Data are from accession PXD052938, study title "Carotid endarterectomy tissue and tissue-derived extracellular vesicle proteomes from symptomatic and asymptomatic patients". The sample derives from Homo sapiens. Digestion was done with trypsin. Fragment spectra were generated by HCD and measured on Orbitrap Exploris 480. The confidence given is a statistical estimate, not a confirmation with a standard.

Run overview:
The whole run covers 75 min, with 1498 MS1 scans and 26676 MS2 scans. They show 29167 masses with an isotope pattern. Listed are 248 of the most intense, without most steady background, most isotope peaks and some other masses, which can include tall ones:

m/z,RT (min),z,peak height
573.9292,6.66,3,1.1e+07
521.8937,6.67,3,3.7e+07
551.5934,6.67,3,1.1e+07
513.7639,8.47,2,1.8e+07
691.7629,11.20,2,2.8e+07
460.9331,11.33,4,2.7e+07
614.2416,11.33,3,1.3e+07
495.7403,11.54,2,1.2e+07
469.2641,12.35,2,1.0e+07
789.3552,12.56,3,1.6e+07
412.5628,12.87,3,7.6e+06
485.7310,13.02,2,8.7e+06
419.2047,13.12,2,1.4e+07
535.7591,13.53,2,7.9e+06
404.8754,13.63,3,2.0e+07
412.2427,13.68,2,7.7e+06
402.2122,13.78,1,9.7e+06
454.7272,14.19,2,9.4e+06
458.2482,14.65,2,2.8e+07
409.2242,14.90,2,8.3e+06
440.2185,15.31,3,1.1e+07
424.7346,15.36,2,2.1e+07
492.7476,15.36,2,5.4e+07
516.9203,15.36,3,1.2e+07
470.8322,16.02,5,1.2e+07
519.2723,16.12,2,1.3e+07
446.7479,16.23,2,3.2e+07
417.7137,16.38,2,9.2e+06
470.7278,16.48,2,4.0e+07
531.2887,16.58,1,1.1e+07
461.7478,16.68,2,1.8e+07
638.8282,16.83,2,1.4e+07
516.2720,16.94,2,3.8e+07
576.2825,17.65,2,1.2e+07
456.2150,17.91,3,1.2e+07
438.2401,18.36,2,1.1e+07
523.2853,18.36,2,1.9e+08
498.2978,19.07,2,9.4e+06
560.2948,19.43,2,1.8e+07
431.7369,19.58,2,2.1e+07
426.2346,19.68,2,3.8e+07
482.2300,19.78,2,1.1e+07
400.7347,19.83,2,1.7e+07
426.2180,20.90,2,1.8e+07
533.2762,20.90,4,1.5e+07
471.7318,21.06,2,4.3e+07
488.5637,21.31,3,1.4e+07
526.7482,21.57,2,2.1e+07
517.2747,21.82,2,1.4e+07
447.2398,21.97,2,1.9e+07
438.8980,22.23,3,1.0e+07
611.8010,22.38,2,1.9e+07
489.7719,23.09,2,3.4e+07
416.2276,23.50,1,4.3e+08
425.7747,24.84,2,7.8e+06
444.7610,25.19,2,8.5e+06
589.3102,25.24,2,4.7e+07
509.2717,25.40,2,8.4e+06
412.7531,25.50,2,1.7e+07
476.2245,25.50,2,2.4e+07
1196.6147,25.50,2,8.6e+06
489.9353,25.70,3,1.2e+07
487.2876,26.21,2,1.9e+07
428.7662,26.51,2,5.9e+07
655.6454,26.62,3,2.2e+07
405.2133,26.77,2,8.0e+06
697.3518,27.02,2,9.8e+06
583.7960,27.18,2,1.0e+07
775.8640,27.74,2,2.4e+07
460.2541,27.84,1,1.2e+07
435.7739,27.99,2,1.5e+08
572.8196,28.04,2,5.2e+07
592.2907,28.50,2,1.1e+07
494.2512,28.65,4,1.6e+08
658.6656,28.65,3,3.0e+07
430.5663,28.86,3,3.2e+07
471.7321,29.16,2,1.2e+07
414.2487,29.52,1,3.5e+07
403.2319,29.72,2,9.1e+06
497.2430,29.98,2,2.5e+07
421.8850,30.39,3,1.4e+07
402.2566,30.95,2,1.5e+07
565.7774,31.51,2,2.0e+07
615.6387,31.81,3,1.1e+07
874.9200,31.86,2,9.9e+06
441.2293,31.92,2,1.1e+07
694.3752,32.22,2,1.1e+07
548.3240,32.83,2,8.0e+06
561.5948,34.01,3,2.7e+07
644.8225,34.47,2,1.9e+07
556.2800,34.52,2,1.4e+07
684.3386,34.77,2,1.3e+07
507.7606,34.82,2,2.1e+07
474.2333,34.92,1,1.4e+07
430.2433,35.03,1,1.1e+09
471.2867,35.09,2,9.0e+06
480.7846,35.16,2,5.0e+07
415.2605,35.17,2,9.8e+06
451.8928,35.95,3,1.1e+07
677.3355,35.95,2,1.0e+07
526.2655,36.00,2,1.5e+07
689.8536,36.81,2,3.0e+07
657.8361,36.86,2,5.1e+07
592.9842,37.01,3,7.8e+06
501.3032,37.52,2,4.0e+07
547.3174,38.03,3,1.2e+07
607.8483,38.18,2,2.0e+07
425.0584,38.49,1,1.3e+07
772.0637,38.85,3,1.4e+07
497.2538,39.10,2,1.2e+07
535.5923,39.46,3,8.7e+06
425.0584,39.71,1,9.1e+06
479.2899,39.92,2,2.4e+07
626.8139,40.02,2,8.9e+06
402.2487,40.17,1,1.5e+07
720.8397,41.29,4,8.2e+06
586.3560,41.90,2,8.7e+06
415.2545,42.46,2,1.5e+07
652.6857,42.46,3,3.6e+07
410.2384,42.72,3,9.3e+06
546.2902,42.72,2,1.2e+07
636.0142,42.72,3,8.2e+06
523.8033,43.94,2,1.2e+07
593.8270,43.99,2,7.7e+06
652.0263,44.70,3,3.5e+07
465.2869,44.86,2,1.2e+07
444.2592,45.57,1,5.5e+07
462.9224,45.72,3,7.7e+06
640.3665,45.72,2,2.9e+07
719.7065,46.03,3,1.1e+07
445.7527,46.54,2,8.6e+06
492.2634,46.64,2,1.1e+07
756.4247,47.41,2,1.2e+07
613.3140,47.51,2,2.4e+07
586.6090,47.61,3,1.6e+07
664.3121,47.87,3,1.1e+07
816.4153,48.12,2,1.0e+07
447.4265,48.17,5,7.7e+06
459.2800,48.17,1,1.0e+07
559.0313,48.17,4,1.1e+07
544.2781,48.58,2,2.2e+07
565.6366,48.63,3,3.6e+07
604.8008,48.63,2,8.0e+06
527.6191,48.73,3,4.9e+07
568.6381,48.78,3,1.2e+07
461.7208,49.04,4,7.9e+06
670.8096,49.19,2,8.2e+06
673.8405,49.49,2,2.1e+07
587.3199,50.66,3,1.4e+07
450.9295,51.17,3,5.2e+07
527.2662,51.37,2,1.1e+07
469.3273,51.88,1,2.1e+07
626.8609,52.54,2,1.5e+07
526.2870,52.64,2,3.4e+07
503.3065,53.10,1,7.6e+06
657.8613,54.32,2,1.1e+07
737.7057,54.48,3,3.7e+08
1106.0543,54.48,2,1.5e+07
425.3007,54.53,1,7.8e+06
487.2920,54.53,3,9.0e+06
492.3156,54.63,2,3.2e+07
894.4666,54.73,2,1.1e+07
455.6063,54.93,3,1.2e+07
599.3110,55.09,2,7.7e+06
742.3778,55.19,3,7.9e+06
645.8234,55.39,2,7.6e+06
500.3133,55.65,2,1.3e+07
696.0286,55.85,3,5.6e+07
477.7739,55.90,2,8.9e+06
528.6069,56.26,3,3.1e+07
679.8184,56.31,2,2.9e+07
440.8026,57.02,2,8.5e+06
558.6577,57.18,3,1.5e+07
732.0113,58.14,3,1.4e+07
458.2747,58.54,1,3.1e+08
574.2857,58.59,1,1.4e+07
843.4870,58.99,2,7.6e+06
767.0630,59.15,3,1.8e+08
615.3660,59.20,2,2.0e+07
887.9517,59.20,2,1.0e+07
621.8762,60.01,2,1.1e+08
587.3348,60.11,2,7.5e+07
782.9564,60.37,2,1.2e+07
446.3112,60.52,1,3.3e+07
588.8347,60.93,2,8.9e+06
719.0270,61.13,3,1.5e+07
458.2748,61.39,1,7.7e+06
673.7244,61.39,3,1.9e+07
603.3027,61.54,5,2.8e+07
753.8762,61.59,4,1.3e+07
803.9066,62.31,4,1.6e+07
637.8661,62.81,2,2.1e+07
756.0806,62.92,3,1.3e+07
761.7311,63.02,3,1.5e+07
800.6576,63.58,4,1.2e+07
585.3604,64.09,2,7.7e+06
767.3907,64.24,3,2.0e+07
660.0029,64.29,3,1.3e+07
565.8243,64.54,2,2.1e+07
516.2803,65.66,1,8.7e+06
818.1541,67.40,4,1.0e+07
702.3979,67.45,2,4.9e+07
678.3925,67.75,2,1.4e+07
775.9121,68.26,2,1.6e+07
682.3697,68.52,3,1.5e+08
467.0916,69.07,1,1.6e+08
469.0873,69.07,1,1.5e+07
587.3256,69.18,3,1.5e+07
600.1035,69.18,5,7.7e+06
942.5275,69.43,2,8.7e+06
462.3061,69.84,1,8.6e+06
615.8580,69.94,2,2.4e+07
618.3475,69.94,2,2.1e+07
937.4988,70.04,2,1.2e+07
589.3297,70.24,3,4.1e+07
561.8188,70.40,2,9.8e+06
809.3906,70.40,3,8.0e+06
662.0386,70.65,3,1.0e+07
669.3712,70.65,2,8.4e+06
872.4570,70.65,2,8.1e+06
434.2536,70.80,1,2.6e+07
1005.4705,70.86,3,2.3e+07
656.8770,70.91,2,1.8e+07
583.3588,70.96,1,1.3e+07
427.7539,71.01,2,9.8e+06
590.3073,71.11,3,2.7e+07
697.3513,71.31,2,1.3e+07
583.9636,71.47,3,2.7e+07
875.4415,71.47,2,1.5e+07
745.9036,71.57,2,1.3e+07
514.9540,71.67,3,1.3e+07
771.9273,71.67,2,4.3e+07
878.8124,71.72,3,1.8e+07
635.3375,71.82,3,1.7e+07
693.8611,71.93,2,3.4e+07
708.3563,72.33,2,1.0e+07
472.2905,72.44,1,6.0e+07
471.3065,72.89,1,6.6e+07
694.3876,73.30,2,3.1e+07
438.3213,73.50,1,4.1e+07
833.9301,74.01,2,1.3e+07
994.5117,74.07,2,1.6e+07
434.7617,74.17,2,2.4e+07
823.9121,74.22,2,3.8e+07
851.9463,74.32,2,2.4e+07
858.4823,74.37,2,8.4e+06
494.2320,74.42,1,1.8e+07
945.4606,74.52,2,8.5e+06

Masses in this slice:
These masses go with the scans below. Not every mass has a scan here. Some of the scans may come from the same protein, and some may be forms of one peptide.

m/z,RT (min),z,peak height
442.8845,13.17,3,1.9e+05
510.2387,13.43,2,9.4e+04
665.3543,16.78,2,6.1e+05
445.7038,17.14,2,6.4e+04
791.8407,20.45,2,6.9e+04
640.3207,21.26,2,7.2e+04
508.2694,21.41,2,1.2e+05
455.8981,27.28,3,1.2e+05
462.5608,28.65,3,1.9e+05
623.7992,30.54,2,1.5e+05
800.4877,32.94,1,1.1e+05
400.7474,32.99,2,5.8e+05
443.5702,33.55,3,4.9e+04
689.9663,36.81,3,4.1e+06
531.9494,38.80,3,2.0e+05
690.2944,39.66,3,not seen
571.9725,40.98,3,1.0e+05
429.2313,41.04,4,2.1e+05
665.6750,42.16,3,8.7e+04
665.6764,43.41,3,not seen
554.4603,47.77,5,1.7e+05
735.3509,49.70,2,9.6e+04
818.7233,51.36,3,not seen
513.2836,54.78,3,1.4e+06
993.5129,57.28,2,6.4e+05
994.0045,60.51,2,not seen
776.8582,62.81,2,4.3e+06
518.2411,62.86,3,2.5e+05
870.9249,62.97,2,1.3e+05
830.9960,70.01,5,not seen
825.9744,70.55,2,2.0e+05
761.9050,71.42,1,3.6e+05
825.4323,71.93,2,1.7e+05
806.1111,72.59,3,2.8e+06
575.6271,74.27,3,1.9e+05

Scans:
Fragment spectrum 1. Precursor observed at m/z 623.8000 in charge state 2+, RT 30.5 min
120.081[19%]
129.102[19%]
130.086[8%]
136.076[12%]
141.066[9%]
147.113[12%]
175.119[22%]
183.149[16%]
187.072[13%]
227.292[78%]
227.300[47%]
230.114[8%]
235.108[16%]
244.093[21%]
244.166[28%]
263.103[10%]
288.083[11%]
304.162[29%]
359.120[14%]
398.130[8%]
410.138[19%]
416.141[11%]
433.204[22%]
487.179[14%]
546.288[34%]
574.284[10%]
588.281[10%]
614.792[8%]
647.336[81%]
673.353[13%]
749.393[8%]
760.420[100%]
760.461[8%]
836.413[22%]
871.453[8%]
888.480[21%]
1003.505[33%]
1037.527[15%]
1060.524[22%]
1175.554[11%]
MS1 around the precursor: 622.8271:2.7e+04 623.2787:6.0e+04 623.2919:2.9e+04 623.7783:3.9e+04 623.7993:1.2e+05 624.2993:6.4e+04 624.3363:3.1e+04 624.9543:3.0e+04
Possible identities:
* ADGN[+0.9840]QLTLEER, very strong, 99%
From: CD109 antigen (CD109, Q6YHK3)
Interpreted peaks:
y1: 175.119
b2: 187.072
b3: 244.093
int(DGN[+0.9840]): 288.083
y2: 304.162
b4: 359.120
int(DGN[+0.9840]Q): 416.141
y3: 433.204
b5: 487.179
y4: 546.288
y10++: 588.281
prec-H2O++: 614.792
y5: 647.336
y6: 760.420
y7-NH3: 871.453
y7: 888.480
y8: 1003.505
y9: 1060.524
y10: 1175.554

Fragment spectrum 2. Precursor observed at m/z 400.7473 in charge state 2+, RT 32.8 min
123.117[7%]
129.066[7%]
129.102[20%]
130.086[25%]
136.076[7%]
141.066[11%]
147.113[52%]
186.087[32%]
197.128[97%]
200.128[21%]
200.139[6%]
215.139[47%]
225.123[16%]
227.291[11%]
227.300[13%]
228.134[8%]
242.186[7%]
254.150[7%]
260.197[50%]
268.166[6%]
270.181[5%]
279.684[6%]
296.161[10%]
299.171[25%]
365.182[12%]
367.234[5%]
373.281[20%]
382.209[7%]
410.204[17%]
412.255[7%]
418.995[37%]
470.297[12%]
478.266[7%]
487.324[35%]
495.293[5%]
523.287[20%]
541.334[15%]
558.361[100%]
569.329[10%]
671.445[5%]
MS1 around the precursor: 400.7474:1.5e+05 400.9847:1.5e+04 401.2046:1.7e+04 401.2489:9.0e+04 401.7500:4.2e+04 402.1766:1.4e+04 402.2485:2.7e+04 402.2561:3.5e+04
Possible identities:
* ELANILK, very strong, 99%
From: Transforming growth factor-beta-induced protein ig-h3 (TGFBI, Q15582) (or a close relative)
Interpreted peaks:
y1-H2O: 129.102
y1-NH3: 130.086
y1: 147.113
int(AN): 186.087
int(NI-CO): 200.139
a2: 215.139
b2-H2O: 225.123
int(NI): 228.134
y2-H2O: 242.186
y2: 260.197
y5++: 279.684
b3-H2O: 296.161
int(LAN): 299.171
y3: 373.281
b4-H2O: 410.204
int(LANI): 412.255
y4-NH3: 470.297
y4: 487.324
b5-H2O: 523.287
y5-NH3: 541.334
y5: 558.361
y6: 671.445

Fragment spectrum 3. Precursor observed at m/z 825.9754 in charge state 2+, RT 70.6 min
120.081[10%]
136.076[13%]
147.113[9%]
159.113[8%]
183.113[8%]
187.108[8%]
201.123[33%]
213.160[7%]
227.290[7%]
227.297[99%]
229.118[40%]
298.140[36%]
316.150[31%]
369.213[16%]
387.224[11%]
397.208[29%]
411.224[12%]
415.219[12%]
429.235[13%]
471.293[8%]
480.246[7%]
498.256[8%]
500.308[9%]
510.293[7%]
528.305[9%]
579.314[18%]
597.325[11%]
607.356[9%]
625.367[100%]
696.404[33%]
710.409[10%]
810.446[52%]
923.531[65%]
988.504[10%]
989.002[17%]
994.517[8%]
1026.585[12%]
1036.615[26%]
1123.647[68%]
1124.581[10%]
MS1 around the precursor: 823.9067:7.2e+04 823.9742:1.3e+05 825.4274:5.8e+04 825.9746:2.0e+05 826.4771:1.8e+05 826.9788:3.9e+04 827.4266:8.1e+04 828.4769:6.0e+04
Possible identities:
* VESVLSLLNAPGPNLK, very strong, 99%
From: Interleukin-34 (IL34, Q6ZMJ4)
Interpreted peaks:
y1: 147.113
int(SV-CO): 159.113
int(SV): 187.108
a2: 201.123
int(VL): 213.160
b2: 229.118
b3-H2O: 298.140
b3: 316.150
a4: 387.224
b4-H2O: 397.208
b4: 415.219
int(ESVL): 429.235
y4: 471.293
a5: 500.308
b5-H2O: 510.293
b5: 528.305
b6-H2O: 597.325
y6: 625.367
y7: 696.404
b7-H2O: 710.409
y8: 810.446
y9: 923.531
b10: 1026.585
y10: 1036.615

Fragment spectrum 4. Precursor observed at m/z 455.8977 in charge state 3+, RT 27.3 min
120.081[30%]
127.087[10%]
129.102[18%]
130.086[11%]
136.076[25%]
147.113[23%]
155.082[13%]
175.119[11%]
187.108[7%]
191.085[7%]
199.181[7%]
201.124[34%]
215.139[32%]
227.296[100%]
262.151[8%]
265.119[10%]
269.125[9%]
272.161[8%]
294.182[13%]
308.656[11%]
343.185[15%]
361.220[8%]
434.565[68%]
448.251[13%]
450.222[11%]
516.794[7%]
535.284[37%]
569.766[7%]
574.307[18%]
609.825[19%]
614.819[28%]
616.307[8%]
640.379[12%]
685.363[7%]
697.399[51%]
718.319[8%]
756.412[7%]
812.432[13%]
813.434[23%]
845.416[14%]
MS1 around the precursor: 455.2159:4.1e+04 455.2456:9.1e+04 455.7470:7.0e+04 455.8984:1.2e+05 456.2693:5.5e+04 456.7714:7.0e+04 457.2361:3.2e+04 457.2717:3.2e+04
Possible identities:
* M[+15.9949]AN[+0.9840]RDLLSSVSR, very strong, 99%
From: Annexin A7 (ANXA7, P20073)
Interpreted peaks:
b2-CH4SO: 155.082
y1: 175.119
a2: 191.085
y2: 262.151
y3: 361.220
prec-CH4SO+++: 434.565
y4: 448.251
prec-NH3+++: 450.222
y9++: 516.794
y5: 535.284
y10++: 574.307
y11++: 609.825
b6: 718.319

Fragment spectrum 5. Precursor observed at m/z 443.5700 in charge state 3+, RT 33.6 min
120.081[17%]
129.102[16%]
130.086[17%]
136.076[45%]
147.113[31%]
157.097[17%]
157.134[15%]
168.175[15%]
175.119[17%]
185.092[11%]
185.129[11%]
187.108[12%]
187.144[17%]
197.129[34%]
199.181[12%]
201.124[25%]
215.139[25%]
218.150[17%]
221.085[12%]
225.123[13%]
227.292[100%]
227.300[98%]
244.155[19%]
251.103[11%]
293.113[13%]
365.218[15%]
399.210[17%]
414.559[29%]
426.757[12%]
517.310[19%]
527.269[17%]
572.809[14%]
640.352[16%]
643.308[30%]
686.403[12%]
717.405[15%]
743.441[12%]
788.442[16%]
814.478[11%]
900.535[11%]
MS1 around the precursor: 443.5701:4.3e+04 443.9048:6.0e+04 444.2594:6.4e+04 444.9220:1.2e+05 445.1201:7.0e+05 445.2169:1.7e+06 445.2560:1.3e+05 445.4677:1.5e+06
Possible identities:
* SPYQ[+0.9840]LVLQHSR, very strong, 98%
From: Transforming growth factor-beta-induced protein ig-h3 (TGFBI, Q15582)
Interpreted peaks:
Y immonium: 136.076
a2: 157.097
y1: 175.119
b2: 185.092
y3: 399.210
y10+++: 414.559
y7++: 426.757
y4: 527.269
y9++: 572.809
y5: 640.352

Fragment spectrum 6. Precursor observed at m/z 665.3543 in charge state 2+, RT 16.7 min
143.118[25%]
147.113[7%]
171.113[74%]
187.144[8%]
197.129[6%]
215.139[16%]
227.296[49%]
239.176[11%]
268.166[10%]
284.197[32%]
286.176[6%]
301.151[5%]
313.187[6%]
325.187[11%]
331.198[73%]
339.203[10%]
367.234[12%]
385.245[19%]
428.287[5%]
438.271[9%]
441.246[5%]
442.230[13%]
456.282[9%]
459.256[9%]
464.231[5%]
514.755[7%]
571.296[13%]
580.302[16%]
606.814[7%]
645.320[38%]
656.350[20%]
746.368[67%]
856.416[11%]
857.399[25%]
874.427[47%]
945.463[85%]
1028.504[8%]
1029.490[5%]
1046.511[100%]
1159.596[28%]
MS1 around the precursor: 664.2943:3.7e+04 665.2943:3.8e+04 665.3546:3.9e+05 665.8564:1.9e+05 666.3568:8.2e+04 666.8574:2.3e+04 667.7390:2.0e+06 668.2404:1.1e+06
Possible identities:
* VALTAQTGEQPSK, very strong, 99%
From: Protein 4.2 (EPB42, P16452)
Interpreted peaks:
a2: 143.118
y1: 147.113
b2: 171.113
int(LT-CO): 187.144
int(LT-H2O): 197.129
int(LT): 215.139
int(ALT-H2O): 268.166
b3: 284.197
int(ALT): 286.176
int(TAQ): 301.151
y3-H2O: 313.187
y3: 331.198
b4-H2O: 367.234
b4: 385.245
a5: 428.287
b5-H2O: 438.271
y4-H2O: 441.246
y4-NH3: 442.230
b5: 456.282
y4: 459.256
y9-H2O++: 464.231
y10-H2O++: 514.755
y11-H2O++: 571.296
y11++: 580.302
y12-H2O++: 606.814
y6: 645.320
prec-H2O++: 656.350
y7: 746.368
y8-H2O: 856.416
y8-NH3: 857.399
y8: 874.427
y9: 945.463
y10-H2O: 1028.504
y10-NH3: 1029.490
y10: 1046.511
y11: 1159.596

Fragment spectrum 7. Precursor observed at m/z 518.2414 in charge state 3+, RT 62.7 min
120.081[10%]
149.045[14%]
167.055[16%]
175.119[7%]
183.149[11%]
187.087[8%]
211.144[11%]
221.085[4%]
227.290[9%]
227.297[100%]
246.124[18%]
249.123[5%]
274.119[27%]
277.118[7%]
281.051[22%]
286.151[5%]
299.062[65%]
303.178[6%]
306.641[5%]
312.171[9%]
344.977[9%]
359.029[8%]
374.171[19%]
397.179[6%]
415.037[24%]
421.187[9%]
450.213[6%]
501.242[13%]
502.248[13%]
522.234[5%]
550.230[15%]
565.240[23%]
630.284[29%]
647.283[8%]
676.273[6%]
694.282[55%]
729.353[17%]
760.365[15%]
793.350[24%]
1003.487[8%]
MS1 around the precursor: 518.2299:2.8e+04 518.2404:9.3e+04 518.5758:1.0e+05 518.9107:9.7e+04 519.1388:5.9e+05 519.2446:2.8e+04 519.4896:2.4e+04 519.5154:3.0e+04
Possible identities:
* SWFEPLVEDM[+15.9949]QR, very strong, 99%
From: Apolipoprotein E (APOE, P02649)
Interpreted peaks:
F immonium: 120.081
y1: 175.119
a2: 246.124
b2: 274.119
y2-NH3: 286.151
y2: 303.178
int(FEP): 374.171
y6++: 397.179
b3: 421.187
y3: 450.213
y4-CH4SO: 501.242
y8++: 502.248
a4: 522.234
b4: 550.230
y4: 565.240
y5-CH4SO: 630.284
b5: 647.283
y5-H2O: 676.273
y5: 694.282
y6-CH4SO: 729.353
b6: 760.365
y6: 793.350
y8: 1003.487

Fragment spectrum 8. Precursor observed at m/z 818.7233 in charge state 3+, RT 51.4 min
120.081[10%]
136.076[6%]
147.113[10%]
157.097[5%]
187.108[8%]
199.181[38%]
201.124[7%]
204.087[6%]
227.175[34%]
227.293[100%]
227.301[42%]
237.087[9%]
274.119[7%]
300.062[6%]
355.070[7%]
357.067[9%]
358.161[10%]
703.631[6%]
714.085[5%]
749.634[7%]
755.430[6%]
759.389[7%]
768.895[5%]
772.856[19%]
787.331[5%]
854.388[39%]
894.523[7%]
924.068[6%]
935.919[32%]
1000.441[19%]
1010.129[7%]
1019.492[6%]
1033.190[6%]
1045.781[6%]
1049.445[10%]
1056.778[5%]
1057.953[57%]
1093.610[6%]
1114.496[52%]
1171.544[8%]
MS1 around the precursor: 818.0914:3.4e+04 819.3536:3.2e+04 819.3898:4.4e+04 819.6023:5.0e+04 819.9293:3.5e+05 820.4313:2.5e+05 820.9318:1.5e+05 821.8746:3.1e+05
Possible identities:
* LLIDEYYNEEGLQN[+0.9840]GEGQRGR, moderate, 75%
* LLIDEYYN[+0.9840]EEGLQNGEGQRGR, very weak, 5%
From: Protein 4.2 (EPB42, P16452)
Interpreted peaks, assuming the first:
Y immonium: 136.076
a2: 199.181
b2: 227.175
int(IDE): 358.161
y7: 759.389
y14++: 772.856
y15++: 854.388
y16++: 935.919
y17++: 1000.441
y18-NH3++: 1049.445
y18++: 1057.953
y19++: 1114.496

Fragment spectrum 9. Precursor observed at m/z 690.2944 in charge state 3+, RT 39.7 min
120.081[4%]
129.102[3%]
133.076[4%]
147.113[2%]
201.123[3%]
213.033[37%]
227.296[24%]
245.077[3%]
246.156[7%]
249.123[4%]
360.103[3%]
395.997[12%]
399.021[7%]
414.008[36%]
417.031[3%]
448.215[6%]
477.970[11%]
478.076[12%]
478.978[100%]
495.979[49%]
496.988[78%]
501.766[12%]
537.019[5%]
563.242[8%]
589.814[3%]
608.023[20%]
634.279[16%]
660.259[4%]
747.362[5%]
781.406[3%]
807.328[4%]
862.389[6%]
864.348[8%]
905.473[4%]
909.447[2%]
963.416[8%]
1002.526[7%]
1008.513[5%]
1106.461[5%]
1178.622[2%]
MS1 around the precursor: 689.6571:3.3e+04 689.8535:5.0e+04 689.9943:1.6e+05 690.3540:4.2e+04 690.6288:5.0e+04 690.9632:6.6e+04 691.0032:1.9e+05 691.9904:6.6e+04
Possible identities:
* GDRSEDFGVN[+0.9840]EDLADSDAR, strong, 95%
From: Annexin A1 (ANXA1, P04083)
Interpreted peaks:
F immonium: 120.081
y2: 246.156
y4: 448.215
y5: 563.242
y6: 634.279
b6: 660.259
y7: 747.362
b7: 807.328
y8: 862.389
b8: 864.348
b9: 963.416
y10: 1106.461

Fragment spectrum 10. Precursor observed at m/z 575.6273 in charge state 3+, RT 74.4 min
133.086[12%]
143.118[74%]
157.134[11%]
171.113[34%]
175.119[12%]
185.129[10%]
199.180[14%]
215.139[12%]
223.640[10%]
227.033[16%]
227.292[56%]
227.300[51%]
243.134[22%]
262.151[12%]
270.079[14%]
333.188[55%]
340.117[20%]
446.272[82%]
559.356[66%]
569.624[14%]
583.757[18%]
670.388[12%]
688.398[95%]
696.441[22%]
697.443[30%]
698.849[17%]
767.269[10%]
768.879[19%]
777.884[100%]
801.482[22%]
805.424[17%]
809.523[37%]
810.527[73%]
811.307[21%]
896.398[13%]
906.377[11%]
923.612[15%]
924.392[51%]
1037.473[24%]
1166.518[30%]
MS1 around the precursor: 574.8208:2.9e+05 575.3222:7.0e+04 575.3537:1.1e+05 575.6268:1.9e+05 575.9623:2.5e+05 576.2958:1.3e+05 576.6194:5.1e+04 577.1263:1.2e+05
Possible identities:
* GLGTDEDTLIEILASR plus a sodium ion in place of a proton (+21.982 Da), site not determined, strong, 90%
From: Annexin A1 (ANXA1, P04083)
Interpreted peaks:
a2: 143.118
int(LA-CO): 157.134
b2: 171.113
y1: 175.119
int(LA): 185.129
int(TL): 215.139
y4++: 223.640
int(IE): 243.134
y2: 262.151
y3: 333.188
y4: 446.272
y5: 559.356
prec-H2O+++: 569.624
y6-H2O: 670.388
y6: 688.398
y12++: 698.849
y14-H2O++: 768.879
y14++: 777.884
y7: 801.482
b8: 811.307
a9: 896.398
b9-H2O: 906.377
b9: 924.392
b10: 1037.473
b11: 1166.518

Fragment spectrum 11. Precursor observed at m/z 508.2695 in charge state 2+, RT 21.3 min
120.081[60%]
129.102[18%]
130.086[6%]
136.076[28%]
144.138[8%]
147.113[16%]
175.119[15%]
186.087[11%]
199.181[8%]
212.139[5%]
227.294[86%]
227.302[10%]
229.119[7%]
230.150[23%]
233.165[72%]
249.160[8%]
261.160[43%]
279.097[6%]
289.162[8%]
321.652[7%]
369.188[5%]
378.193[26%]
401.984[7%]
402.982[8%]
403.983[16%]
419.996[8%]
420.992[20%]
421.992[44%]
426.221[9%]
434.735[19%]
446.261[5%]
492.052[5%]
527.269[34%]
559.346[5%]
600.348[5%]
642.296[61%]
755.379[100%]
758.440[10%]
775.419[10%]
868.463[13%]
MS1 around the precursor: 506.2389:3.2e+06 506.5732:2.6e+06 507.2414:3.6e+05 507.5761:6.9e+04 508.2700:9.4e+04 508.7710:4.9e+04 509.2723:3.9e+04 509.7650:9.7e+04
Possible identities:
* FLIDTHNR, very strong, 99%
From: CD109 antigen (CD109, Q6YHK3)
Interpreted peaks:
F immonium: 120.081
y1: 175.119
int(ID): 229.119
a2: 233.165
b2: 261.160
y2: 289.162
y5++: 321.652
y6-H2O++: 369.188
y6++: 378.193
y3: 426.221
y7++: 434.735
y4: 527.269
y5: 642.296
y6: 755.379
y7: 868.463

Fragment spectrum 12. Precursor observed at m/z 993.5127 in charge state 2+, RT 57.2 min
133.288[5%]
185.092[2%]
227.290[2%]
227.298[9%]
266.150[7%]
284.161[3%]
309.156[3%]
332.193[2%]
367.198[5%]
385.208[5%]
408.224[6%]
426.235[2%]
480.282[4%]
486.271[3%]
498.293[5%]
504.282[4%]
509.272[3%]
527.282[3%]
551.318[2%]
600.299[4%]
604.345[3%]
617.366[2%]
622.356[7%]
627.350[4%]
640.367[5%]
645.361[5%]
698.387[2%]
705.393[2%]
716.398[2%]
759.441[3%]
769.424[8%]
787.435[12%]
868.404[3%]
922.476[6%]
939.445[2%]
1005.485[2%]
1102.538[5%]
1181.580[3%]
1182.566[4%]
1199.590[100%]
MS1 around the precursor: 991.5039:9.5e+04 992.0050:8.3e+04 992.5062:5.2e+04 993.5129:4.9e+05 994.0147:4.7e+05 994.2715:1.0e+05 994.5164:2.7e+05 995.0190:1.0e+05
Possible identities:
* AAPSVTLFPPSSEELQANK, strong, 90%
From: Immunoglobulin lambda constant 2 (IGLC2, P0DOY2) (or a close relative)
Interpreted peaks:
int(PS): 185.092
int(PSV-H2O): 266.150
int(PSV): 284.161
b4-H2O: 309.156
y3: 332.193
int(PSVT): 385.208
b5-H2O: 408.224
b5: 426.235
int(PSVTL): 498.293
b6-H2O: 509.272
b6: 527.282
y11++: 600.299
b7-H2O: 622.356
b7: 640.367
int(PSVTLF): 645.361
a8: 759.441
b8-H2O: 769.424
b8: 787.435
y17++: 922.476
y9: 1005.485
y10: 1102.538
y11-H2O: 1181.580
y11-NH3: 1182.566
y11: 1199.590

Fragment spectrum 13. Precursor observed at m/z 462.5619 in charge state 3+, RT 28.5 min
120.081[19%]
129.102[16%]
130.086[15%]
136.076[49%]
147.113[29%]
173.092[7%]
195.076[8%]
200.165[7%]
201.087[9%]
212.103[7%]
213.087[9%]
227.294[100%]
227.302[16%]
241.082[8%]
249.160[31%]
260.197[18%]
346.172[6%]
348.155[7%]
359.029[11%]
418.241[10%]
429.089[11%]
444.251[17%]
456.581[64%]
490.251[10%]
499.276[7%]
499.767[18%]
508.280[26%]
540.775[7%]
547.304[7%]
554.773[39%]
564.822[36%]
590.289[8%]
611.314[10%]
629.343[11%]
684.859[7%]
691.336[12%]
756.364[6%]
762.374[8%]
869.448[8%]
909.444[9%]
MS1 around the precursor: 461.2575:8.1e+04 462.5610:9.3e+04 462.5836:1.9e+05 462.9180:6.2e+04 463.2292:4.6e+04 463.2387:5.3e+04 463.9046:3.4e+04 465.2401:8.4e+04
Possible identities:
* YLAEFATGN[+0.9840]DRK, strong, 95%
From: 14-3-3 protein epsilon (YWHAE, P62258)
Interpreted peaks:
F immonium: 120.081
y1-H2O: 129.102
y1-NH3: 130.086
Y immonium: 136.076
y1: 147.113
a2: 249.160
y6++: 346.172
int(AEF): 348.155
y3: 418.241
y5: 590.289
y6: 691.336
y7: 762.374
y8: 909.444

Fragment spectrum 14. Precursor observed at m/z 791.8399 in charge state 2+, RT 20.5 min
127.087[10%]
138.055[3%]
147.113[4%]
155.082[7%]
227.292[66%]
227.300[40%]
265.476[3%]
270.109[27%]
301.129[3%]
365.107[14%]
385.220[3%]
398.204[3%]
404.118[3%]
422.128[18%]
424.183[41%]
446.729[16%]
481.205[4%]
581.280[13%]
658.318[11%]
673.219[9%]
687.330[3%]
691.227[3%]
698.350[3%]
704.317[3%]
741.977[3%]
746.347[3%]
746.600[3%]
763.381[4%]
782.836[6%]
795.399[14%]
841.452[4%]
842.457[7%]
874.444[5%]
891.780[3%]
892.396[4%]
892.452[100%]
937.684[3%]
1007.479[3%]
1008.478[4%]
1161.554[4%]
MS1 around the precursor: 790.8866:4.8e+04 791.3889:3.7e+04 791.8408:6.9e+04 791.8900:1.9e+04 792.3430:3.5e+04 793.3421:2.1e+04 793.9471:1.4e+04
Possible identities: not identified

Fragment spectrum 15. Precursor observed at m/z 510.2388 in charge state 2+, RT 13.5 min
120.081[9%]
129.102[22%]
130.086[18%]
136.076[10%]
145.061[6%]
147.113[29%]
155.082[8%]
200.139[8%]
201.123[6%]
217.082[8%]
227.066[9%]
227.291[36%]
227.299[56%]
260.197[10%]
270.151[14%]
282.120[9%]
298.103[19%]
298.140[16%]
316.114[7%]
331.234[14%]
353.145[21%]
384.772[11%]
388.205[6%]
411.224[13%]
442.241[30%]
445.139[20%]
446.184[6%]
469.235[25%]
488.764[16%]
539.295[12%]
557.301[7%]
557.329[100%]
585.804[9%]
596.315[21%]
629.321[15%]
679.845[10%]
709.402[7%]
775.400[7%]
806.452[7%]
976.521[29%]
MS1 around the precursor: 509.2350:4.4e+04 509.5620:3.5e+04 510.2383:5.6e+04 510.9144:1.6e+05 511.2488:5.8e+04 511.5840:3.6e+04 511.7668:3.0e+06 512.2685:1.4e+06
Possible identities:
* EDAM[+15.9949]PEALK, very strong, 99%
From: FERM, ARHGEF and pleckstrin domain-containing protein 1 (FARP1, Q9Y4F1)
Interpreted peaks:
y1-H2O: 129.102
y1-NH3: 130.086
y1: 147.113
a2: 217.082
b2-H2O: 227.066
y2: 260.197
b3-H2O: 298.103
int(PEA): 298.140
b3: 316.114
y3: 331.234
y7++: 388.205
int(PEAL): 411.224
b4-H2O: 445.139
y5: 557.329
y7: 775.400

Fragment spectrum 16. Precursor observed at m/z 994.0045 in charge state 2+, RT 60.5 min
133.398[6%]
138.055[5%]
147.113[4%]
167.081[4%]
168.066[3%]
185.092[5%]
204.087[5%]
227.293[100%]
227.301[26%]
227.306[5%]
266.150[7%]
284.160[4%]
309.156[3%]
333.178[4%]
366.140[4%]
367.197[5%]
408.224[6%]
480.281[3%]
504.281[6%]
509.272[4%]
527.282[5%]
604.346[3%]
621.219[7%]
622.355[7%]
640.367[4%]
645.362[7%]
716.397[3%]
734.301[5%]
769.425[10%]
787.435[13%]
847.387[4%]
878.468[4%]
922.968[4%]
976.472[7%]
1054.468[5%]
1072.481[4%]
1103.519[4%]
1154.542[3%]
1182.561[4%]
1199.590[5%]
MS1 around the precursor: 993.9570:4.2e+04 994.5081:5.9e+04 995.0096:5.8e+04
Against scan 12, the neutral mass is about 0.98 Da heavier. Shared peaks include that scan's b6, b7 and b8. Moved by the same mass, divided by the ion's charge: scan 12's y3 to 333.178, y10 to 1103.519, y17++ to 922.968.
Possible identities:
* AAPSVTLFPPSSEELQAN[+0.9840]K, strong, 85%
From: Immunoglobulin lambda constant 2 (IGLC2, P0DOY2) (or a close relative)
Interpreted peaks:
y1: 147.113
int(PSV-H2O): 266.150
int(PSV): 284.160
b4-H2O: 309.156
y3: 333.178
b5-H2O: 408.224
b6-H2O: 509.272
b6: 527.282
b7-H2O: 622.355
b7: 640.367
int(PSVTLF): 645.362
b8-H2O: 769.425
b8: 787.435
y17++: 922.968
y10: 1103.519
y11-H2O: 1182.561

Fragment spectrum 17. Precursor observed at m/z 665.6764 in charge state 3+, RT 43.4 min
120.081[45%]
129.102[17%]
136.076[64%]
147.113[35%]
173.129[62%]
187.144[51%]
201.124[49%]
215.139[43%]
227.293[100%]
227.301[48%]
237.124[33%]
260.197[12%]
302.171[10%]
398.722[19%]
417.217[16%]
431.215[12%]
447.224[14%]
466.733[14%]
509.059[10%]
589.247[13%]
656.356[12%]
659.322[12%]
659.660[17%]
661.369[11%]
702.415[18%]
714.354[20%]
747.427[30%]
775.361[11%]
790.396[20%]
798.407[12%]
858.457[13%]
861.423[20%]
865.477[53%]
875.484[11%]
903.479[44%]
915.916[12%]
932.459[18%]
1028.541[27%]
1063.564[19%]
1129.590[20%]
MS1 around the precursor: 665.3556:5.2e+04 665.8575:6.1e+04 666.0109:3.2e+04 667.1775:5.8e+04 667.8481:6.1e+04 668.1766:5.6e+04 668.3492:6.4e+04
Possible identities:
* QRN[+0.9840]SLGGFASTQDTTVALK, moderate, 65%
* Q[+0.9840]RNSLGGFASTQDTTVALK, very weak, 25%
From: CD109 antigen (CD109, Q6YHK3)
Interpreted peaks, assuming the first:
F immonium: 120.081
y1-H2O: 129.102
y1: 147.113
y2: 260.197
int(TTV): 302.171
b8++: 431.215
b9++: 466.733
b7: 714.354
y7: 747.427
y8-NH3: 858.457
b8: 861.423
y8: 875.484
b9: 932.459
y10: 1063.564

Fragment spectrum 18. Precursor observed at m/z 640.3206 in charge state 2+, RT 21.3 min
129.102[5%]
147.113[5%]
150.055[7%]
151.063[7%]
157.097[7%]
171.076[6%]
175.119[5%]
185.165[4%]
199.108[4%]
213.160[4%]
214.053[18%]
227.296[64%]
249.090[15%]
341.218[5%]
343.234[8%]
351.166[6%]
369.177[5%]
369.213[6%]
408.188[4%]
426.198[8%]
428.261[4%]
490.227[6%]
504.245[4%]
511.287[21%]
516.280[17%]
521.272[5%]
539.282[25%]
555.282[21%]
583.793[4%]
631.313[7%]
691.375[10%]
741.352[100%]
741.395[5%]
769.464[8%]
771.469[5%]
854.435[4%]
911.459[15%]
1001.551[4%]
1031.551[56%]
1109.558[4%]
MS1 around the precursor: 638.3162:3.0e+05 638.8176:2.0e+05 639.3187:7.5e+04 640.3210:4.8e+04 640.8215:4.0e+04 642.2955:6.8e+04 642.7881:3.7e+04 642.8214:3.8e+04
Possible identities:
* TM[+15.9949]PGSVGPQVYK, weak, 50%
From: Delta-sarcoglycan (SGCD, Q92629), if the peptide is right
Interpreted peaks:
y1-H2O: 129.102
y1: 147.113
b2: 249.090
b5-CH4SO: 426.198
y10++: 516.280
prec-H2O++: 631.313
y6: 691.375
y10: 1031.551

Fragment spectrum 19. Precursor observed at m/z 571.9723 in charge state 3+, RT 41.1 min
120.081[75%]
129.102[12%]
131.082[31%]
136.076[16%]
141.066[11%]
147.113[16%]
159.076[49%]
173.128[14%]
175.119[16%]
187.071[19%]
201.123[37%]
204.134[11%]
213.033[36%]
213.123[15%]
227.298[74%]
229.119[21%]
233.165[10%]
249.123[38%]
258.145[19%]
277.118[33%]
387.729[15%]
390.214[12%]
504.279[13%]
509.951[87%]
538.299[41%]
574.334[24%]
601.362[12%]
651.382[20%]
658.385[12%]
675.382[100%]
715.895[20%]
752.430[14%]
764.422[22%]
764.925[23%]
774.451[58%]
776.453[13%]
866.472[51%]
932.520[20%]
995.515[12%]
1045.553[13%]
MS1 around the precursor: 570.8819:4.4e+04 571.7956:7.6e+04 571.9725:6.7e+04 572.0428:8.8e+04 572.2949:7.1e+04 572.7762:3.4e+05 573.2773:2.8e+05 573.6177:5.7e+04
Possible identities:
* ADPDNLQALHTLHLR, strong, 90%
From: Calpain-5 (CAPN5, O15484)
Interpreted peaks:
a2: 159.076
y1: 175.119
b2: 187.071
y13+++: 509.951
y10++: 601.362
y11++: 658.385
y12++: 715.895
y13++: 764.422
y13++ iso1: 764.925
y6: 776.453

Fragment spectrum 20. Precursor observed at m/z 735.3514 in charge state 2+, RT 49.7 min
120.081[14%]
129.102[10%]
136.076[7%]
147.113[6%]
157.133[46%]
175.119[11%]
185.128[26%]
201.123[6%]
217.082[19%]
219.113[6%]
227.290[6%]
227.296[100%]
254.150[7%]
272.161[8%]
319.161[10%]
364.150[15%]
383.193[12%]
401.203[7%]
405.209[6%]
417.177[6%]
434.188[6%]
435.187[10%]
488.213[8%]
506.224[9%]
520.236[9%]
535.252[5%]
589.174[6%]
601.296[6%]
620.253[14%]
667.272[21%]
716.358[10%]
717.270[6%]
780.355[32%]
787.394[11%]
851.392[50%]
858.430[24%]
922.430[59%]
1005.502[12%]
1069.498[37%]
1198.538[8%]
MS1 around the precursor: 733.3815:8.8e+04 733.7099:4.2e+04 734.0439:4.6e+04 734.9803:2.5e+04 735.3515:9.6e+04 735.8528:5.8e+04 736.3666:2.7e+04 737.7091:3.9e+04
Possible identities:
* ALSEFAALM[+15.9949]N[+0.9840]TER, very strong, 99%
From: CD109 antigen (CD109, Q6YHK3)
Interpreted peaks:
F immonium: 120.081
a2: 157.133
y1: 175.119
b2: 185.128
int(LS): 201.123
int(SE): 217.082
int(FA): 219.113
b3-H2O: 254.150
b3: 272.161
int(SEF): 364.150
b4-H2O: 383.193
b4: 401.203
y3: 405.209
int(SEFA): 435.187
y4: 520.236
y9++: 535.252
b6-H2O: 601.296
y5: 667.272
y6-CH4SO: 716.358
y6: 780.355
y7-CH4SO: 787.394
y7: 851.392
y8-CH4SO: 858.430
y8: 922.430
y9-CH4SO: 1005.502
y9: 1069.498
y10: 1198.538

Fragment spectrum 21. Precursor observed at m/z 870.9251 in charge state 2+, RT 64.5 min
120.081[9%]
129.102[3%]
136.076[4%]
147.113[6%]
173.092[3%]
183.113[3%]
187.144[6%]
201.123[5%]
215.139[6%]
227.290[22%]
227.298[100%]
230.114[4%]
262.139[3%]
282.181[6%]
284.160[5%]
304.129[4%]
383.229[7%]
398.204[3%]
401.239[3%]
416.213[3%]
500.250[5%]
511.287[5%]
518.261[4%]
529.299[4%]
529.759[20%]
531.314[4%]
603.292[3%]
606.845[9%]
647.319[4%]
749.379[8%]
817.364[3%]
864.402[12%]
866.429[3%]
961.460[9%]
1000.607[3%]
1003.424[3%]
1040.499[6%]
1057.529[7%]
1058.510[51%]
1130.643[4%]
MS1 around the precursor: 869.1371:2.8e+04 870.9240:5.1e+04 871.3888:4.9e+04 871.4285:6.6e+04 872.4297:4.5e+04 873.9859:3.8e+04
Possible identities:
* TLSFSFPPN[+0.9840]TVTGSER, strong, 90%
From: CD109 antigen (CD109, Q6YHK3)
Interpreted peaks:
F immonium: 120.081
a2: 187.144
b2: 215.139
b3-H2O: 284.160
b5-H2O: 518.261
y10++: 529.759
y11++: 603.292
y7: 749.379
y8: 864.402
y9: 961.460
y10-H2O: 1040.499
y10: 1058.510

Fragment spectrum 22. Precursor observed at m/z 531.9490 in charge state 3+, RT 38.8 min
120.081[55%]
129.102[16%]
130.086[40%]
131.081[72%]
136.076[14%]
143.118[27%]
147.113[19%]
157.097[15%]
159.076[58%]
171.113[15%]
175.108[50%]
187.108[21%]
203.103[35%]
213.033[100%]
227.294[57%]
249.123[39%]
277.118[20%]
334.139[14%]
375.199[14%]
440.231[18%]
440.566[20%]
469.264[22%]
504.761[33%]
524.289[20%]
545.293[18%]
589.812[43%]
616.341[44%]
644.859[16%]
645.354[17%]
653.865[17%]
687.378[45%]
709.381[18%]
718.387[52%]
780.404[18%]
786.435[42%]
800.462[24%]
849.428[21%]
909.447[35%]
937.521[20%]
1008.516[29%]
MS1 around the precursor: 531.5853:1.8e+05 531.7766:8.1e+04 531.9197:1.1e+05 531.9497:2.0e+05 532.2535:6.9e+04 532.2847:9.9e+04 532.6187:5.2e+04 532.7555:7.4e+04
Possible identities:
* SAEQIQHLAGAIAER, very strong, 99%
From: Laminin subunit beta-2 (LAMB2, P55268)
Interpreted peaks:
a2: 131.081
b2: 159.076
y3: 375.199
y9++: 469.264
y10-H2O++: 524.289
y6: 616.341
y12-H2O++: 644.859
y12-NH3++: 645.354
y12++: 653.865
y7: 687.378
y13-H2O++: 709.381
y13++: 718.387
y8: 800.462
y9: 937.521

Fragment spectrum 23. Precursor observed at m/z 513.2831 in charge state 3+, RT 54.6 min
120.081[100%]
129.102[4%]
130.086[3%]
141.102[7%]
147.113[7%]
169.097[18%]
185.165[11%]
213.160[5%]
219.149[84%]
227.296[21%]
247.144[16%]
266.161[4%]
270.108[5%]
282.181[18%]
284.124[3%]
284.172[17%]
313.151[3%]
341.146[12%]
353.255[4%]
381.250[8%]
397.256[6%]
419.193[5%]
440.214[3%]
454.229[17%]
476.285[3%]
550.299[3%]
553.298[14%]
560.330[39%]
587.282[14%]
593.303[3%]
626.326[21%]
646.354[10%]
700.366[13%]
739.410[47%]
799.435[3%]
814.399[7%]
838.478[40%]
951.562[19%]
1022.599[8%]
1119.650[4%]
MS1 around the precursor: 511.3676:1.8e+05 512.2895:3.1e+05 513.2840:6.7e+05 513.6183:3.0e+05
Possible identities:
* FVGDPALVLNDIHK, very strong, 99%
From: Dystroglycan 1 (DAG1, Q14118)
Interpreted peaks:
F immonium: 120.081
y1-H2O: 129.102
y1-NH3: 130.086
int(PA-CO): 141.102
y1: 147.113
int(PA): 169.097
int(LV-CO): 185.165
int(LV): 213.160
a2: 219.149
b2: 247.144
y2-H2O: 266.161
int(GDP): 270.108
int(PAL): 282.181
int(DPA): 284.124
y2: 284.172
int(GDPA): 341.146
int(PALV): 381.250
y3: 397.256
b4: 419.193
y8++: 476.285
y10++: 560.330
b6: 587.282
y5: 626.326
y12++: 646.354
b7: 700.366
y6: 739.410
b8: 799.435
y7: 838.478
y8: 951.562
y9: 1022.599
y10: 1119.650

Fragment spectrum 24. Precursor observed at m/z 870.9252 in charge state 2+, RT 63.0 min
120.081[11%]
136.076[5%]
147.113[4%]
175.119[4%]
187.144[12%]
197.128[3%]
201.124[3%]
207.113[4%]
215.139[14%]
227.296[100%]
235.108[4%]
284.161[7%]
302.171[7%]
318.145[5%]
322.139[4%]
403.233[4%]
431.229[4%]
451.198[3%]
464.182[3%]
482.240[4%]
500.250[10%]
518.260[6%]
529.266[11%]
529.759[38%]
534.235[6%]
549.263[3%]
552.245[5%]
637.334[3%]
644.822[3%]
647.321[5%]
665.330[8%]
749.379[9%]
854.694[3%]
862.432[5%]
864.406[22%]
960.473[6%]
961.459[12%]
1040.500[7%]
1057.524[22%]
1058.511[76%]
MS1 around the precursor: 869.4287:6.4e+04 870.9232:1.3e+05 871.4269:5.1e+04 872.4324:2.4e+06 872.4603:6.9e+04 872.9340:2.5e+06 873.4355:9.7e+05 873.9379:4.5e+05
The same precursor as scan 21. The peaks in common include scan 21's b2, y7, y8, y9, y10 and y10++.
Possible identities:
* TLSFSFPPN[+0.9840]TVTGSER, very strong, 98%
From: CD109 antigen (CD109, Q6YHK3)
Interpreted peaks:
F immonium: 120.081
y1: 175.119
a2: 187.144
b2-H2O: 197.128
int(LS): 201.124
int(SF-CO): 207.113
b2: 215.139
int(SF): 235.108
b3-H2O: 284.161
b3: 302.171
int(SFS): 322.139
b4-H2O: 431.229
b5-H2O: 518.260
y10++: 529.759
y5: 549.263
b6-H2O: 665.330
y7: 749.379
y8: 864.406
y9: 961.459
y10-H2O: 1040.500
y10: 1058.511

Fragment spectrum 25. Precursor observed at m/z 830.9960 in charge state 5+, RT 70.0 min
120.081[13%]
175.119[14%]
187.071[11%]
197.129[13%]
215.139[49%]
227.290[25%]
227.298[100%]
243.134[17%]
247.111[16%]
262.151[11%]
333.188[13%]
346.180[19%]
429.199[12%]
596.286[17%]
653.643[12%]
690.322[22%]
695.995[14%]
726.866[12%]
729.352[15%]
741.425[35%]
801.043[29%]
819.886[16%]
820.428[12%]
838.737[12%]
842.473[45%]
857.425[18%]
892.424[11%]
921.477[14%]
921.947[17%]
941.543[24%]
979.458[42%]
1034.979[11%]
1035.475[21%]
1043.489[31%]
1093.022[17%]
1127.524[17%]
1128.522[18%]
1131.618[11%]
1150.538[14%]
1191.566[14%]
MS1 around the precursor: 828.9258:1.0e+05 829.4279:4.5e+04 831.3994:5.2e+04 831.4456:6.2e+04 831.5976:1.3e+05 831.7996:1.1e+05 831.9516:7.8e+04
Possible identities:
* EIGEATEHLTQLEADLTDVQDENFNANHALSGLERDR, strong, 90%
From: Laminin subunit beta-2 (LAMB2, P55268)
Interpreted peaks:
F immonium: 120.081
y1: 175.119
int(GE): 187.071
a2: 215.139
b2: 243.134
b4: 429.199
b11-H2O++: 596.286
y18+++: 695.995
y13++: 726.866
y21+++: 801.043
y22+++: 838.737
y15++: 857.425
y16++: 921.947
y17++: 979.458
y18-NH3++: 1034.979
y18-NH3++ iso1: 1035.475
y18++: 1043.489
y19++: 1093.022
y20++: 1150.538
b11-H2O: 1191.566
Probably co-isolated: VM[+15.9949]VLDFVTPTPLGTR/2 at m/z 831.45, with b2 247.111, y3 333.188, b3 346.180, y7 741.425, b7 820.428, y8 842.473, b8 921.477, y9 941.543

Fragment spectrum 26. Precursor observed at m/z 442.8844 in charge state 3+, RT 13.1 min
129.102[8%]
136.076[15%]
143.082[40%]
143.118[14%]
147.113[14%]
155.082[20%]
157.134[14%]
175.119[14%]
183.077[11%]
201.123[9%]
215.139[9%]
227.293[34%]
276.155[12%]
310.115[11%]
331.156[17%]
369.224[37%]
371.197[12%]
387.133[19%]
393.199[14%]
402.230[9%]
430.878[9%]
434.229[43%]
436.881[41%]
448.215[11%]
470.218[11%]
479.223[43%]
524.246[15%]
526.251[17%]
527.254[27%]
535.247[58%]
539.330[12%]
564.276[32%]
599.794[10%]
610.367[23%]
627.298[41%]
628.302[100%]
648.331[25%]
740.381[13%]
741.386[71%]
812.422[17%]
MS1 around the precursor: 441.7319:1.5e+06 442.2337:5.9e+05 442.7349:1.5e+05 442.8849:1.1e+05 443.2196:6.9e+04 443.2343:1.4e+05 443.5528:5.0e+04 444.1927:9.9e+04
Possible identities:
* QAGLGN[+0.9840]HLSGSER, strong, 95%
From: Transforming growth factor-beta-induced protein ig-h3 (TGFBI, Q15582)
Interpreted peaks:
y1: 175.119
b2-NH3: 183.077
int(GN[+0.9840]H): 310.115
b7-H2O++: 331.156
y7++: 393.199
prec-H2O+++: 436.881
y4: 448.215
y9-H2O++: 470.218
y9++: 479.223
b6-H2O: 524.246
y10-NH3++: 527.254
y5: 535.247
y11++: 564.276
y12++: 599.794
y6: 648.331

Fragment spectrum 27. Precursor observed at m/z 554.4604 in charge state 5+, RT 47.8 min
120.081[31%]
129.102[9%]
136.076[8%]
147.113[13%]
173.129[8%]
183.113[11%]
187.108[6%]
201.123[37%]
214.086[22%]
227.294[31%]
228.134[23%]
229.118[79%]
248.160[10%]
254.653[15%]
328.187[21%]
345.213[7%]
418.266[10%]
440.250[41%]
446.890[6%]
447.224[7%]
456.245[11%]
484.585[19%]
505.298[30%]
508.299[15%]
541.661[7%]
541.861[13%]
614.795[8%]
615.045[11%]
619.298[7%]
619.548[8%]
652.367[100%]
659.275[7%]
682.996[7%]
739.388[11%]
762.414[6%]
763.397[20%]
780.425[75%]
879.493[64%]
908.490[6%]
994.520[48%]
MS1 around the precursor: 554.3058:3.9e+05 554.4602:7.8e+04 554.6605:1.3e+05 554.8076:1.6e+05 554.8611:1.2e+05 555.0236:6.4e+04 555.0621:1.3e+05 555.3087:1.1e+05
Possible identities:
* FM[+15.9949]EENEGHIVDIHDFSLGSSPHVR, weak, 60%
From: CD109 antigen (CD109, Q6YHK3), if the peptide is right
Interpreted peaks:
F immonium: 120.081
y4++: 254.653
y12+++: 446.890
y12+++ iso1: 447.224
y13+++: 484.585
y4: 508.299
prec-CH4SO^5: 541.661
prec-CH4SO^5 iso1: 541.861
b11++: 659.275
y7: 739.388

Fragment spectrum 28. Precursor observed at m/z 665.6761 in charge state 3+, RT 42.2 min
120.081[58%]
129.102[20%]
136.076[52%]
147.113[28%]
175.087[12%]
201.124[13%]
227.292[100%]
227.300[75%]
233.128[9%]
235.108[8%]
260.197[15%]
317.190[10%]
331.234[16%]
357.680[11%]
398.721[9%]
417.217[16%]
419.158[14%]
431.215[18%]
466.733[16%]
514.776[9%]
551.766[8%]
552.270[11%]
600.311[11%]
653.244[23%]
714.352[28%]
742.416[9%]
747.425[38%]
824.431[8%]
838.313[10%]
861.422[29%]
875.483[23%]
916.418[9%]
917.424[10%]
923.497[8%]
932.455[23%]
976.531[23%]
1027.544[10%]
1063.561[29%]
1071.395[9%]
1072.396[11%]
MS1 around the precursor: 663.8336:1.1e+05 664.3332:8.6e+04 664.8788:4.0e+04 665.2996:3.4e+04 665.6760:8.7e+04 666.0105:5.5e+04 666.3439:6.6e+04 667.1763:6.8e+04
Possible identities:
* QRN[+0.9840]SLGGFASTQDTTVALK, moderate, 65%
* Q[+0.9840]RNSLGGFASTQDTTVALK, very weak, 35%
From: CD109 antigen (CD109, Q6YHK3)
Interpreted peaks, assuming the first:
F immonium: 120.081
y1-H2O: 129.102
y1: 147.113
int(SL): 201.124
y2: 260.197
y3: 331.234
b7++: 357.680
b8++: 431.215
b9++: 466.733
b11-H2O++: 551.766
b5: 600.311
b7: 714.352
y7: 747.425
b8: 861.422
y8: 875.483
b9: 932.455
y9: 976.531
y10: 1063.561

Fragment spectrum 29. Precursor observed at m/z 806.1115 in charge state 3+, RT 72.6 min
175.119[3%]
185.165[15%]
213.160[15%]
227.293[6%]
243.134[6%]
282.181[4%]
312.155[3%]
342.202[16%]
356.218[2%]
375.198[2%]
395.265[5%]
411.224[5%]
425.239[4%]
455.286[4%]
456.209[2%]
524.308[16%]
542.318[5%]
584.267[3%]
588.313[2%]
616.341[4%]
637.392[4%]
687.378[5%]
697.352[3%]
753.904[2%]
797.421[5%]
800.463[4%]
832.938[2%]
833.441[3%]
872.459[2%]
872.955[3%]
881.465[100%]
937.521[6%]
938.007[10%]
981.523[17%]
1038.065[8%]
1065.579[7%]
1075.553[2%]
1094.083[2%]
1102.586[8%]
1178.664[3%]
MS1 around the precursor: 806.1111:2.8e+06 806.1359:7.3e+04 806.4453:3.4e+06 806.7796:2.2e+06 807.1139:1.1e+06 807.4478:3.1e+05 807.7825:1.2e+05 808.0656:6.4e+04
Compared with scan 22, the neutral mass is about 822.49 Da heavier. Shared peaks include that scan's y3, y6, y7, y8 and y9.
Possible identities:
* VLELSIPASAEQIQHLAGAIAER, very strong, 99%
From: Laminin subunit beta-2 (LAMB2, P55268)
Interpreted peaks:
y1: 175.119
a2: 185.165
b2: 213.160
int(LE): 243.134
int(IPA): 282.181
b3: 342.202
int(LEL): 356.218
y3: 375.198
b4: 455.286
int(PASAE): 456.209
b5-H2O: 524.308
b5: 542.318
int(PASAEQ): 584.267
y6: 616.341
b6-H2O: 637.392
y7: 687.378
y14++: 753.904
y15++: 797.421
y8: 800.463
y16++: 832.938
y16++ iso1: 833.441
y17-H2O++: 872.459
y17-NH3++: 872.955
y17++: 881.465
y9: 937.521
y18++: 938.007
y19++: 981.523
y20++: 1038.065
y10: 1065.579
y21-NH3++: 1094.083
y21++: 1102.586
y11: 1178.664

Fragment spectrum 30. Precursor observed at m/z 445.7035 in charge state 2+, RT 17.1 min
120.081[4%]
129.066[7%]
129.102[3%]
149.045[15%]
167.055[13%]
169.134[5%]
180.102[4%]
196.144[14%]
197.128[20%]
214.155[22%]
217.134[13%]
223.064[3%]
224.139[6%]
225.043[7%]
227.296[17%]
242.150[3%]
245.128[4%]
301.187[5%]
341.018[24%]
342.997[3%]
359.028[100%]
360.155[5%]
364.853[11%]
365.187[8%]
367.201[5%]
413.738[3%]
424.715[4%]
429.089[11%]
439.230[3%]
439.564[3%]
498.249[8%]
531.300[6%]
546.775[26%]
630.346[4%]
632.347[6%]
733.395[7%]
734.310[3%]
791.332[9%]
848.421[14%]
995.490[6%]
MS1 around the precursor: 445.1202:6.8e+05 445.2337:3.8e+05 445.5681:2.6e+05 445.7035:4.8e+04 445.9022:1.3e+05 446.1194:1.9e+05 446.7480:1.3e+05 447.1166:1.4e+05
Possible identities:
* VGDEEWR, strong, 90%
From: Titin (TTN, Q8WZ42)
Interpreted peaks:
a2: 129.102
y5: 734.310
y6: 791.332
Probably co-isolated: QIPFDTTNNRK/3 at m/z 445.23, with b2 242.150, y4 531.300, y5 632.347, y6 733.395, y7 848.421, y8 995.490

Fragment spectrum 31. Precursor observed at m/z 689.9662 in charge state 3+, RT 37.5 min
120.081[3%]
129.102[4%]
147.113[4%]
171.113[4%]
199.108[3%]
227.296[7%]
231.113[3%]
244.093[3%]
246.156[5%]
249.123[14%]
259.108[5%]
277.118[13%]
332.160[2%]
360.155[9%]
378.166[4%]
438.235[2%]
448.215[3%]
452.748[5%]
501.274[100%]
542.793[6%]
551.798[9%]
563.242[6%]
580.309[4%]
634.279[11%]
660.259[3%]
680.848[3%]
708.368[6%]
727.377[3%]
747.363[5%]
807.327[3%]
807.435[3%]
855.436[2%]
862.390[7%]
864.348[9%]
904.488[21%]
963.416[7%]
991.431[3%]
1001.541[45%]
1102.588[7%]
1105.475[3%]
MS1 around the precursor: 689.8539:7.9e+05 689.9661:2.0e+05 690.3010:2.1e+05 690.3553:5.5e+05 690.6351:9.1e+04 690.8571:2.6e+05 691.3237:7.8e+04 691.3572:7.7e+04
Compared with scan 9, the neutral mass is about 0.98 Da lighter. The peaks in common include that scan's b8, b9, y2, y4, y5, y6, y7 and y8. Shifted by that mass: scan 9's y10 to 1105.475.
Possible identities:
* GDRSEDFGVNEDLADSDAR, very strong, 99%
From: Annexin A1 (ANXA1, P04083)
Interpreted peaks:
F immonium: 120.081
y2: 246.156
y4: 448.215
y5: 563.242
y6: 634.279
b6: 660.259
y7: 747.363
b7: 807.327
y8: 862.390
b8: 864.348
b9: 963.416
y9: 991.431
y10: 1105.475
Probably co-isolated: EFTPPVQAAYQK/2 at m/z 689.85, with y1 147.113, b2 277.118, b3 378.166, y3 438.235, y5 580.309, y6 708.368, y7 807.435, y8 904.488, y9 1001.541, y10 1102.588

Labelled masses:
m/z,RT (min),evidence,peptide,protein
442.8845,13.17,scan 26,QAGLGN[+0.9840]HLSGSER,TGFBI
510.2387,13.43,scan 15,EDAM[+15.9949]PEALK,FARP1
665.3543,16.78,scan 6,VALTAQTGEQPSK,EPB42
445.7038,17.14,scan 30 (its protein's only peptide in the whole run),VGDEEWR,TTN (rests on one peptide)
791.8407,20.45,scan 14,unassigned,-
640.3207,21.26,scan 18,TM[+15.9949]PGSVGPQVYK (only a guess),"SGCD, if the peptide is right"
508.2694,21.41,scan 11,FLIDTHNR,CD109
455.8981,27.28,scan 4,M[+15.9949]AN[+0.9840]RDLLSSVSR,ANXA7
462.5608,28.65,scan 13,YLAEFATGN[+0.9840]DRK,YWHAE
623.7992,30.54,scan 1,ADGN[+0.9840]QLTLEER,CD109
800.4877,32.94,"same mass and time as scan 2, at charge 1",ELANILK,TGFBI (or a close relative)
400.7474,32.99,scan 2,ELANILK,TGFBI (or a close relative)
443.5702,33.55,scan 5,SPYQ[+0.9840]LVLQHSR,TGFBI
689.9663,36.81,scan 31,GDRSEDFGVNEDLADSDAR,ANXA1
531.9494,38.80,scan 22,SAEQIQHLAGAIAER,LAMB2
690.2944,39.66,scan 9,GDRSEDFGVN[+0.9840]EDLADSDAR,ANXA1
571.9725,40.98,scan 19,ADPDNLQALHTLHLR,CAPN5
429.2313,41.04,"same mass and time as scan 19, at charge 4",ADPDNLQALHTLHLR,CAPN5
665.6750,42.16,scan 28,QRN[+0.9840]SLGGFASTQDTTVALK (site uncertain),CD109
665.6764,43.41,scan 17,QRN[+0.9840]SLGGFASTQDTTVALK (site uncertain),CD109
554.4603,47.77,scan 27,FM[+15.9949]EENEGHIVDIHDFSLGSSPHVR (uncertain),"CD109, if the peptide is right"
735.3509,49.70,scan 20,ALSEFAALM[+15.9949]N[+0.9840]TER,CD109
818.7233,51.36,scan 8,LLIDEYYNEEGLQN[+0.9840]GEGQRGR (site uncertain),EPB42
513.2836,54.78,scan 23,FVGDPALVLNDIHK,DAG1
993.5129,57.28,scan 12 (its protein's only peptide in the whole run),AAPSVTLFPPSSEELQANK,IGLC2 (or a close relative) (rests on one peptide)
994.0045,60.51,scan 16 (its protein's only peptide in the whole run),AAPSVTLFPPSSEELQAN[+0.9840]K,IGLC2 (or a close relative) (rests on one peptide)
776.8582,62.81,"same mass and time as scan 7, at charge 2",SWFEPLVEDM[+15.9949]QR,APOE
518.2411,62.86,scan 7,SWFEPLVEDM[+15.9949]QR,APOE
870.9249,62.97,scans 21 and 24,TLSFSFPPN[+0.9840]TVTGSER,CD109
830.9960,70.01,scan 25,EIGEATEHLTQLEADLTDVQDENFNANHALSGLERDR,LAMB2
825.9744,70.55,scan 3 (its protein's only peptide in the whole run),VESVLSLLNAPGPNLK,IL34 (rests on one peptide)
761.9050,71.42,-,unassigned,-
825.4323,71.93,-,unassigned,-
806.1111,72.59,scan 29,VLELSIPASAEQIQHLAGAIAER,LAMB2
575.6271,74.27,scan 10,GLGTDEDTLIEILASR with a sodium ion in place of a proton (+21.982 Da) (unlocalised),ANXA1

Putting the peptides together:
- Scans 1, 11, 17, 20, 21, 24 and 28: 5 peptides of CD109 antigen (CD109, Q6YHK3). These scans cover residues 375-385, 879-894, 1171-1202 and 1220-1227 of its 1445 residues. Scan 27 may belong here too.
- Scans 2, 5 and 26: 3 peptides of Transforming growth factor-beta-induced protein ig-h3 (TGFBI, Q15582). These scans cover residues 28-38, 397-409 and 564-570 of its 683 residues. 1 of the peptides could also come from a close relative.
- Scans 6 and 8: 2 peptides of Protein 4.2 (EPB42, P16452). These scans cover residues 59-71 and 302-322 of its 691 residues.
- Scans 9, 10 and 31: 2 peptides of Annexin A1 (ANXA1, P04083). These scans cover residues 129-144 and 186-204 of its 346 residues.
- Scans 22, 25 and 29: 3 peptides of Laminin subunit beta-2 (LAMB2, P55268). These scans cover residues 1268-1304 and 1540-1562 of its 1798 residues.